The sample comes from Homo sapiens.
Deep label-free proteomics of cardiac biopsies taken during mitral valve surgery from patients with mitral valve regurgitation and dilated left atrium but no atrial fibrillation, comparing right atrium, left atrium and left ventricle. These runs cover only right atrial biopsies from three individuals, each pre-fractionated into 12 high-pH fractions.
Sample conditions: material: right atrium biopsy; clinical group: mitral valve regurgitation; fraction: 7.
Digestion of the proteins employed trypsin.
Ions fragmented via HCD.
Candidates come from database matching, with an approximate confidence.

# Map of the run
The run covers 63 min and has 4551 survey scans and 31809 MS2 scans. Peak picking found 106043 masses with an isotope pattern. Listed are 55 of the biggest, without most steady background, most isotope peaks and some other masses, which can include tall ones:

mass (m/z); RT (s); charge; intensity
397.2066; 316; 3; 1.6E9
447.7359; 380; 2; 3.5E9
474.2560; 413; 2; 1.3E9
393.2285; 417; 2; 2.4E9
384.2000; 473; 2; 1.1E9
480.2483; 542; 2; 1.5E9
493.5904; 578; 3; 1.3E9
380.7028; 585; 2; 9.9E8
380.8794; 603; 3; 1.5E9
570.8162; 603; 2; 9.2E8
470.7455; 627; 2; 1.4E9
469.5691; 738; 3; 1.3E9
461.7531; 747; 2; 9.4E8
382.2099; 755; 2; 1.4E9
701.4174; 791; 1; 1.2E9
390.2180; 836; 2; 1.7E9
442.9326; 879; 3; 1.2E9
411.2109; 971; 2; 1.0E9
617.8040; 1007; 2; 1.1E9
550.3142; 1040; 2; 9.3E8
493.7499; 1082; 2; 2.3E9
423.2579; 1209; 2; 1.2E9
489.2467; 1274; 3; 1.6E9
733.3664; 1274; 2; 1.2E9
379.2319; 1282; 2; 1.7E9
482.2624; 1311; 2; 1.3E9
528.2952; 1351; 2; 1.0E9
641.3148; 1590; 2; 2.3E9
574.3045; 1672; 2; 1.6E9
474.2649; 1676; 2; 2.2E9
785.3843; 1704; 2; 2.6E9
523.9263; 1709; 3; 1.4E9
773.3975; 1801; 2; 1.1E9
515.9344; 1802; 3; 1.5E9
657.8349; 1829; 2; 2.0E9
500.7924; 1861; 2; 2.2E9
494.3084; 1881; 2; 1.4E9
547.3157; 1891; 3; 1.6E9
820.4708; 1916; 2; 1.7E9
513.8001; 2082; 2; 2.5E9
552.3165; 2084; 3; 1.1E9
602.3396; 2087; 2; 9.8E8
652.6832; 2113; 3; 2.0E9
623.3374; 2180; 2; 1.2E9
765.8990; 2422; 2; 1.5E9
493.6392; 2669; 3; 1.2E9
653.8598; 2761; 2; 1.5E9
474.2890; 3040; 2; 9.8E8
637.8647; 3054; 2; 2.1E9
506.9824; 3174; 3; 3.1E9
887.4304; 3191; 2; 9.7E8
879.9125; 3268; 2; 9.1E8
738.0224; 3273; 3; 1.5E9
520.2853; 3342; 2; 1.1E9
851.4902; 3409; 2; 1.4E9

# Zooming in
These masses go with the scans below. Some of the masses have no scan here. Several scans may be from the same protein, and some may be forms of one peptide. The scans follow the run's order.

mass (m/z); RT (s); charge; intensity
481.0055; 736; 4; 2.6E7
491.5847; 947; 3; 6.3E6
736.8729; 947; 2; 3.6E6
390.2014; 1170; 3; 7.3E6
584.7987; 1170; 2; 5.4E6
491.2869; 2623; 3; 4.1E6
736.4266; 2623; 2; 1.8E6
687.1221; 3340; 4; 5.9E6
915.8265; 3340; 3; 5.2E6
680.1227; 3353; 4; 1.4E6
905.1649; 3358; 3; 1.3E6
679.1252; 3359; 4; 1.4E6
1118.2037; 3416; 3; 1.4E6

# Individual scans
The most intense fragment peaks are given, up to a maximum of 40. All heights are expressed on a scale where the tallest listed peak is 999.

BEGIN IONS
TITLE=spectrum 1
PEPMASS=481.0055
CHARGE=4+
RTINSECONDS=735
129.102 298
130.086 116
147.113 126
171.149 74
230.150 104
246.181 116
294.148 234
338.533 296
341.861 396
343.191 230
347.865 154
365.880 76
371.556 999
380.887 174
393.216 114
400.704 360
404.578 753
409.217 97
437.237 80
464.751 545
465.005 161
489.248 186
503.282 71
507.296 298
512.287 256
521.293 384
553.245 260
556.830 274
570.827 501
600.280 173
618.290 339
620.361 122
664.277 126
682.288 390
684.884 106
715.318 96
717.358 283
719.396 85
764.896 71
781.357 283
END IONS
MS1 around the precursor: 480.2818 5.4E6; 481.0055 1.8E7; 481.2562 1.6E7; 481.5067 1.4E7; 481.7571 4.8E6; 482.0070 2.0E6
Sequences that fit:
1) VDIETLEKTEKVDWSK isolated at M+1	outside chance
Source protein: Carotenoid-cleaving dioxygenase, mitochondrial (BCO2, Q9BYV7), if the peptide is right
Assigned peaks:
- b8²⁺, 464.751
- y1-H2O, 129.102
- y1, 147.113
- y1-NH3, 130.086

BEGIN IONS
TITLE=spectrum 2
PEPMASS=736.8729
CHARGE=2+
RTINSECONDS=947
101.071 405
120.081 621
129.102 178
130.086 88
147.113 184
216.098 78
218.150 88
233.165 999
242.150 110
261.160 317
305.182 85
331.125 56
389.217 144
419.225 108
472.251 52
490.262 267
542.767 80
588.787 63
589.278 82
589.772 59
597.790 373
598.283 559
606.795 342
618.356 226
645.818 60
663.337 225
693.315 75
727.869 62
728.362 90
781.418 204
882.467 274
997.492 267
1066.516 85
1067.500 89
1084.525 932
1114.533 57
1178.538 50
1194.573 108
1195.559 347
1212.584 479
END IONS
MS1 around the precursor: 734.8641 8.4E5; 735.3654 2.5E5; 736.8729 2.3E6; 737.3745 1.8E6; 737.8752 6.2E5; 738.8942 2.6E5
Sequences that fit:
1) FLQSDTYKANSAK	secure
Source protein: Carotenoid-cleaving dioxygenase, mitochondrial (BCO2, Q9BYV7)
Assigned peaks:
- a2, 233.165
- y10, 1084.525
- imm(F), 120.081
- y11-NH3²⁺, 598.283
- y11, 1212.584
- imm(Q), 101.071
- y11-H2O²⁺, 597.790
- y11-NH3, 1195.559
- y11²⁺, 606.795
- b2, 261.160
- y8, 882.467
- y9, 997.492
- y5, 490.262
- y6, 618.356
- y12²⁺, 663.337
- y7, 781.418
- y1, 147.113
- y1-H2O, 129.102
- b3, 389.217
- internal LQ, 242.150
- y4, 419.225
- y11-H2O, 1194.573
- precursor-NH3²⁺, 728.362
- y10-NH3, 1067.500
- y2, 218.150
- y1-NH3, 130.086
- y3, 305.182
- y10-H2O, 1066.516
- y10²⁺, 542.767
- internal QS, 216.098
- precursor-H2O²⁺, 727.869
- internal QSD, 331.125
- y5-H2O, 472.251

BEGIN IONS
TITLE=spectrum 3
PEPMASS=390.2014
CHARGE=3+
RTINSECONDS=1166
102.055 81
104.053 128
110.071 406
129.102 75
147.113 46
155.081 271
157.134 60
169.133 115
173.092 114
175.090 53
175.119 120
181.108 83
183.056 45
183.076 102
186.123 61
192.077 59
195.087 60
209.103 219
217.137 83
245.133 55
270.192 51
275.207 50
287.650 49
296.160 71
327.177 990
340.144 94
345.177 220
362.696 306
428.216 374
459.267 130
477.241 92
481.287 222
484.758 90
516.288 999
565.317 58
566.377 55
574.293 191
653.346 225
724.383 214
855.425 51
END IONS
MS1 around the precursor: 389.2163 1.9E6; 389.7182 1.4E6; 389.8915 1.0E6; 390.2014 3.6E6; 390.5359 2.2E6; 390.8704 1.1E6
Sequences that fit:
1) EALMAHGLGNR	secure
Source protein: Delta-aminolevulinic acid dehydratase (ALAD, P13716)
Assigned peaks:
- y5, 516.288
- y6²⁺, 327.177
- imm(H), 110.071
- y8²⁺, 428.216
- y7²⁺, 362.696
- y6, 653.346
- internal AH, 209.103
- y7, 724.383
- y4, 459.267
- imm(M), 104.053
- y1, 175.119
- a2, 173.092
- b2-H2O, 183.076
- internal MAH, 340.144
- y9²⁺, 484.758
- internal LM-CO, 217.137
- internal AH-CO, 181.108
- a1, 102.055
- b3-H2O, 296.160
- internal HG, 195.087
- internal LM, 245.133
- y8, 855.425

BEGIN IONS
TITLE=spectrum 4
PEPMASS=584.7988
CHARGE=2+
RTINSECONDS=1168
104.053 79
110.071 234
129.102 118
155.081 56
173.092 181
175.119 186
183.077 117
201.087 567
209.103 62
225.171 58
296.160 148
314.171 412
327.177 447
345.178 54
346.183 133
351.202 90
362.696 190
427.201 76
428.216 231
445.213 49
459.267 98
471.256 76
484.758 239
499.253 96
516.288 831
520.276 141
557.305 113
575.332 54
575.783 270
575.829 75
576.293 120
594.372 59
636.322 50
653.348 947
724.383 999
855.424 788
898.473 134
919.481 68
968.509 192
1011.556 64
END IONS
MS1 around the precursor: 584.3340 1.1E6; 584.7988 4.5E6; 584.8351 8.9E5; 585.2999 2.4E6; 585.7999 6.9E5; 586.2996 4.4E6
The same neutral mass as scan 3, in a different charge state and at about the same time. Recurring here: that scan's y5, y6, y6²⁺, y7, y7²⁺, y8, y8²⁺ and y9²⁺.
Sequences that fit:
1) EALMAHGLGNR	secure
Source protein: Delta-aminolevulinic acid dehydratase (ALAD, P13716)
Assigned peaks:
- y7, 724.383
- y6, 653.348
- y5, 516.288
- y8, 855.424
- b2, 201.087
- y6²⁺, 327.177
- b3, 314.171
- y9²⁺, 484.758
- imm(H), 110.071
- y8²⁺, 428.216
- y9, 968.509
- y7²⁺, 362.696
- y1, 175.119
- a2, 173.092
- b3-H2O, 296.160
- y10²⁺, 520.276
- y3, 346.183
- b2-H2O, 183.077
- y4, 459.267
- imm(M), 104.053
- b4-H2O, 427.201
- internal AH, 209.103
- y6-NH3, 636.322
- b4, 445.213

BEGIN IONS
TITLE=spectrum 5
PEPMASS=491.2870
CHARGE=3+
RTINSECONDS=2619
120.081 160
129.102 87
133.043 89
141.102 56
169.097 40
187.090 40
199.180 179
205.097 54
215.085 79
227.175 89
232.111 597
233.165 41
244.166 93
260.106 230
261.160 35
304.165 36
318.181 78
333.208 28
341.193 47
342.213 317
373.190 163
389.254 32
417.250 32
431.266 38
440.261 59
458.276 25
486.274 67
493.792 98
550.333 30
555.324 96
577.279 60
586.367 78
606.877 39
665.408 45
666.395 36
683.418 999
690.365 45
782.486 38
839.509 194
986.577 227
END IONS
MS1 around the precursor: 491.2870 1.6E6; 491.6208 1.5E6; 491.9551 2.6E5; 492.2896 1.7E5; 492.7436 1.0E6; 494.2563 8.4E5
Sequences that fit:
1) C[Carbamidomethyl]VLIFGVPSRVPK	secure
Source protein: Delta-aminolevulinic acid dehydratase (ALAD, P13716)
Assigned peaks:
- y6, 683.418
- a2, 232.111
- y6²⁺, 342.213
- b2, 260.106
- y9, 986.577
- y8, 839.509
- internal LI-CO, 199.180
- b3, 373.190
- imm(F), 120.081
- y9²⁺, 493.792
- y2, 244.166
- internal LI, 227.175
- a1, 133.043
- y1-H2O, 129.102
- y5, 586.367
- internal IFG, 318.181
- b4, 486.274
- internal VPSR, 440.261
- internal FG, 205.097
- internal PSR, 341.193
- b6, 690.365
- y6-H2O, 665.408
- internal IF-CO, 233.165
- y11²⁺, 606.877
- y7, 782.486
- internal LIFG, 431.266
- y6-NH3, 666.395
- internal FGV, 304.165
- internal IF, 261.160
- internal IFGV, 417.250
- y10²⁺, 550.333
- y6-H2O²⁺, 333.208
- a4, 458.276

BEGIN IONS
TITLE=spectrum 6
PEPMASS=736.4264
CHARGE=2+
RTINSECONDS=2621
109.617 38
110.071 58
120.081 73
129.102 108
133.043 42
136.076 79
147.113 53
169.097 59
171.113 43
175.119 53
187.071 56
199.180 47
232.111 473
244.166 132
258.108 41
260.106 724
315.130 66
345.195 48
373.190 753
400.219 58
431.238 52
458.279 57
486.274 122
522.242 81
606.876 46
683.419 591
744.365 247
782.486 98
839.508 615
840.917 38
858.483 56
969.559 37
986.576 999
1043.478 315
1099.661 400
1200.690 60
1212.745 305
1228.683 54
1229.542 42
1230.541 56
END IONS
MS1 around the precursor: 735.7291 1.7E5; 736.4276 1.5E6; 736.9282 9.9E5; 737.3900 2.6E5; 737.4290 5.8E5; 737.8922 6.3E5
The same neutral mass as scan 5, in a different charge state and at about the same time. The peaks in common include scan 5's b3, b4, y2, y6, y7, y8, y9 and y11²⁺.
Sequences that fit:
1) C[Carbamidomethyl]VLIFGVPSRVPK	secure
Source protein: Delta-aminolevulinic acid dehydratase (ALAD, P13716)
Assigned peaks:
- y9, 986.576
- b3, 373.190
- b2, 260.106
- y8, 839.508
- y6, 683.419
- a2, 232.111
- y10, 1099.661
- y11, 1212.745
- y2, 244.166
- b4, 486.274
- y1-H2O, 129.102
- y7, 782.486
- imm(F), 120.081
- a11, 1200.690
- a4, 458.279
- b11, 1228.683
- y1, 147.113
- a3, 345.195
- y11²⁺, 606.876
- a1, 133.043
- y9-NH3, 969.559

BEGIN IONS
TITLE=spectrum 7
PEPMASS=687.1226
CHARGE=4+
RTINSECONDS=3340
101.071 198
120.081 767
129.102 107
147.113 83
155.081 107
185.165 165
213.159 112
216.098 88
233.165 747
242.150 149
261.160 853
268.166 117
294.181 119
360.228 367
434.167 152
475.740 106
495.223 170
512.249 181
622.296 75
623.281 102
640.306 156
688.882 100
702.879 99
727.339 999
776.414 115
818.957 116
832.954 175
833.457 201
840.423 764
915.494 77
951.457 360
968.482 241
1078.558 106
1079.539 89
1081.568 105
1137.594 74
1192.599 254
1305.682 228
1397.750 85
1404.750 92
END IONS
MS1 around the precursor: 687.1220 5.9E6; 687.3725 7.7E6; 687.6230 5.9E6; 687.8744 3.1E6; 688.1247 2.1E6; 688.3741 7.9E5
Sequences that fit:
1) FLVLNYKDKFEPGILQLSQW[Dioxidation]FK	probable
Source protein: Prostaglandin reductase 2 (PTGR2, Q8N8N7)
Assigned peaks:
- y5, 727.339
- b2, 261.160
- imm(F), 120.081
- y6, 840.423
- a2, 233.165
- b3, 360.228
- y7-NH3, 951.457
- y7, 968.482
- b14²⁺ isotope, 833.457
- imm(Q), 101.071
- y3, 512.249
- b14²⁺, 832.954
- y3-NH3, 495.223
- internal LV-CO, 185.165
- y4, 640.306
- internal SQW[Dioxidation], 434.167
- internal LQ, 242.150
- y2, 294.181
- internal PGI, 268.166
- b13²⁺, 776.414
- internal LV, 213.159
- y1-H2O, 129.102
- internal PG, 155.081
- y7-H2O²⁺, 475.740
- y8, 1081.568
- y4-NH3, 623.281
- internal SQ, 216.098
- b11, 1397.750
- y1, 147.113
- y4-H2O, 622.296

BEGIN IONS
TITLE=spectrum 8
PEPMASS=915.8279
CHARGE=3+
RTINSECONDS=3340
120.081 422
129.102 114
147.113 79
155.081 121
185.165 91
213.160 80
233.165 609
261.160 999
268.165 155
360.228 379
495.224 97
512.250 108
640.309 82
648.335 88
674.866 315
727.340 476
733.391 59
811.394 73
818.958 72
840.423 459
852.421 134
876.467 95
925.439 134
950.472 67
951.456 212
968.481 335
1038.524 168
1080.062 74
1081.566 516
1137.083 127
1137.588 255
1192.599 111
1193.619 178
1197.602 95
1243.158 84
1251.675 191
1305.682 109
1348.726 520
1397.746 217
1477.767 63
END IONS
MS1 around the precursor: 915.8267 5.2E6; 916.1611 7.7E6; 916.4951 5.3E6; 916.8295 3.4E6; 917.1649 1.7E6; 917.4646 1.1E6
Same neutral mass as scan 7, at another charge and at about the same time. The peaks in common include that scan's b11, y1, y3, y4, y5, y6, y7 and y8.
Sequences that fit:
1) FLVLNYKDKFEPGILQLSQW[Dioxidation]FK	probable
Source protein: Prostaglandin reductase 2 (PTGR2, Q8N8N7)
Assigned peaks:
- b2, 261.160
- a2, 233.165
- y11, 1348.726
- y8, 1081.566
- y5, 727.340
- y6, 840.423
- imm(F), 120.081
- b3, 360.228
- y7, 968.481
- y11²⁺, 674.866
- y18²⁺ isotope, 1137.588
- b11, 1397.746
- y7-NH3, 951.456
- y10, 1251.675
- y19²⁺, 1193.619
- internal PGI, 268.165
- y18²⁺, 1137.083
- internal PG, 155.081
- y1-H2O, 129.102
- y3, 512.250
- y3-NH3, 495.224
- internal LV-CO, 185.165
- y20²⁺, 1243.158
- y4, 640.309
- internal LV, 213.160
- y1, 147.113
- y17²⁺, 1080.062
- y7-H2O, 950.472
- y12, 1477.767
- b6-NH3, 733.391

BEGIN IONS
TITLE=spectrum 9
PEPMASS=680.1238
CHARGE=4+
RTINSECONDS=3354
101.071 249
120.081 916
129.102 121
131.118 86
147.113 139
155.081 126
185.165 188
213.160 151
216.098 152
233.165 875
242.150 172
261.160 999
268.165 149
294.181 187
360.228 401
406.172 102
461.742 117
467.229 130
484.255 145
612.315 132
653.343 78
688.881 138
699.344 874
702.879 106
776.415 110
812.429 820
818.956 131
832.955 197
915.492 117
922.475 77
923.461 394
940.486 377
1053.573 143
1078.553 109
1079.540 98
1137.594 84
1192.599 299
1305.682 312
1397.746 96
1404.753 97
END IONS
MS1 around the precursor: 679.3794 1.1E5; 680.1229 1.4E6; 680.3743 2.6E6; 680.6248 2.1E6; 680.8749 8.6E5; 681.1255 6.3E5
Compared with scan 7, the neutral mass is about 28.00 Da lighter. The peaks in common include scan 7's b2, b3, b11, b13²⁺, b14²⁺, y1 and y2. Moved by the same mass: scan 7's y3 to 484.255, y4 to 612.315, y5 to 699.344, y6 to 812.429, y7 to 940.486.
Sequences that fit:
1) FLVLNYKDKFEPGILQLSQW[Trp->Kynurenin]FK	probable
Source protein: Prostaglandin reductase 2 (PTGR2, Q8N8N7)
Assigned peaks:
- b2, 261.160
- imm(F), 120.081
- a2, 233.165
- y5, 699.344
- y6, 812.429
- b3, 360.228
- y7-NH3, 923.461
- y7, 940.486
- imm(Q), 101.071
- b14²⁺, 832.955
- internal LV-CO, 185.165
- y2, 294.181
- internal LQ, 242.150
- internal SQ, 216.098
- internal LV, 213.160
- internal PGI, 268.165
- y3, 484.255
- y8, 1053.573
- y1, 147.113
- y4, 612.315
- y3-NH3, 467.229
- internal PG, 155.081
- y1-H2O, 129.102
- y7-H2O²⁺, 461.742
- b13²⁺, 776.415
- internal SQW[Trp->Kynurenin], 406.172
- b11, 1397.746
- y7-H2O, 922.475

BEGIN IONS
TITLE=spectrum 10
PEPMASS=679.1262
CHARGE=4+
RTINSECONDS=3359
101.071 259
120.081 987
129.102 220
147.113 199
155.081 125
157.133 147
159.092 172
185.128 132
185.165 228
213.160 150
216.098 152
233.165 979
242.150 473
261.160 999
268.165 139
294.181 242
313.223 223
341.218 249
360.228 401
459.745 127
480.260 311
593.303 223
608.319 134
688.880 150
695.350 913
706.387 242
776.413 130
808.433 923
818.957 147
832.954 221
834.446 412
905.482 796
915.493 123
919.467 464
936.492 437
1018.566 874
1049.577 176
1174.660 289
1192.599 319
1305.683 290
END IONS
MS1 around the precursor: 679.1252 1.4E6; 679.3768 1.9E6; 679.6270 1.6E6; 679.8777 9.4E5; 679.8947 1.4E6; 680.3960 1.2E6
Against scan 9, the neutral mass is about 3.99 Da lighter. Shared peaks include that scan's b2, b3, b13²⁺, b14²⁺, y1 and y2. Shifted by that mass: scan 9's y3 to 480.260, y4 to 608.319, y5 to 695.350, y6 to 808.433, y7 to 936.492.
Sequences that fit:
1) FLVLNYKDKFEPGILQLSQWFK	secure
Source protein: Prostaglandin reductase 2 (PTGR2, Q8N8N7)
Assigned peaks:
- b2, 261.160
- imm(F), 120.081
- a2, 233.165
- y6, 808.433
- y5, 695.350
- internal LQ, 242.150
- y7-NH3, 919.467
- y7, 936.492
- b3, 360.228
- y3, 480.260
- imm(Q), 101.071
- y2, 294.181
- internal LV-CO, 185.165
- b14²⁺, 832.954
- y1-H2O, 129.102
- y1, 147.113
- y8, 1049.577
- imm(W), 159.092
- internal SQ, 216.098
- internal LV, 213.160
- internal PGI, 268.165
- y4, 608.319
- b13²⁺, 776.413
- y7-H2O²⁺, 459.745
- internal PG, 155.081

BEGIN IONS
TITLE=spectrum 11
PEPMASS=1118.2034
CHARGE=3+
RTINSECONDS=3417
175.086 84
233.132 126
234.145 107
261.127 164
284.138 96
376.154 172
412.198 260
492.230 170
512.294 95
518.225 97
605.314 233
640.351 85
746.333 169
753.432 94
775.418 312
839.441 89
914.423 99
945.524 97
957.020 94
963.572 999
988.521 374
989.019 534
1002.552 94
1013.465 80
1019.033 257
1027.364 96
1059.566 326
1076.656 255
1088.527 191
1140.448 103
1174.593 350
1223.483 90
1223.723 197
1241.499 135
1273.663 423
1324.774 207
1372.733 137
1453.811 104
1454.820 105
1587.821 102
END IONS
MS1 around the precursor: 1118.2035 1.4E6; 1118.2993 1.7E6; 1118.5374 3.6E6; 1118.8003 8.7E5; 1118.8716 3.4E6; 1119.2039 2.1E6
Sequences that fit:
1) MNEDTGTDYITPWQLSQVVDGGGIGIIEESK	probable
Source protein: Prostaglandin reductase 2 (PTGR2, Q8N8N7)
Assigned peaks:
- y13, 1273.663
- y12, 1174.593
- y11, 1059.566
- y7, 775.418
- internal PWQ, 412.198
- y5, 605.314
- y4, 492.230
- y14, 1372.733
- b11, 1241.499
- y2, 234.145
- b10, 1140.448
- y16, 1587.821
- y9, 945.524
- b9, 1027.364
- y10, 1002.552
- b11-H2O, 1223.483

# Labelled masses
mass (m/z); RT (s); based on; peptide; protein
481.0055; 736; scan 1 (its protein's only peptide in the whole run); VDIETLEKTEKVDWSK isolated at M+1 (only a guess); BCO2, if the peptide is right (rests on one peptide)
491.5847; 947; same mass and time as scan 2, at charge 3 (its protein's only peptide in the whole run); FLQSDTYKANSAK; BCO2 (rests on one peptide)
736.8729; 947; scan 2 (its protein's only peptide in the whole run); FLQSDTYKANSAK; BCO2 (rests on one peptide)
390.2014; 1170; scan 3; EALMAHGLGNR; ALAD
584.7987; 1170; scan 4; EALMAHGLGNR; ALAD
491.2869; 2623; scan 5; C[Carbamidomethyl]VLIFGVPSRVPK; ALAD
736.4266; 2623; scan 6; C[Carbamidomethyl]VLIFGVPSRVPK; ALAD
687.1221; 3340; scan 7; FLVLNYKDKFEPGILQLSQW[Dioxidation]FK; PTGR2
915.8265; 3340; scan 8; FLVLNYKDKFEPGILQLSQW[Dioxidation]FK; PTGR2
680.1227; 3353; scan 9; FLVLNYKDKFEPGILQLSQW[Trp->Kynurenin]FK; PTGR2
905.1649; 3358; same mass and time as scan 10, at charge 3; FLVLNYKDKFEPGILQLSQWFK; PTGR2
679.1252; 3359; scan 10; FLVLNYKDKFEPGILQLSQWFK; PTGR2
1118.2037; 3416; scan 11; MNEDTGTDYITPWQLSQVVDGGGIGIIEESK; PTGR2

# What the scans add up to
- Scans 3, 4, 5 and 6: 2 peptides of Delta-aminolevulinic acid dehydratase (ALAD, P13716). These scans cover residues 75-87 and 180-190 of its 330 residues.
- Scans 7, 8, 9, 10 and 11: 2 peptides of Prostaglandin reductase 2 (PTGR2, Q8N8N7). These scans cover residues 56-86 and 287-308 of its 351 residues.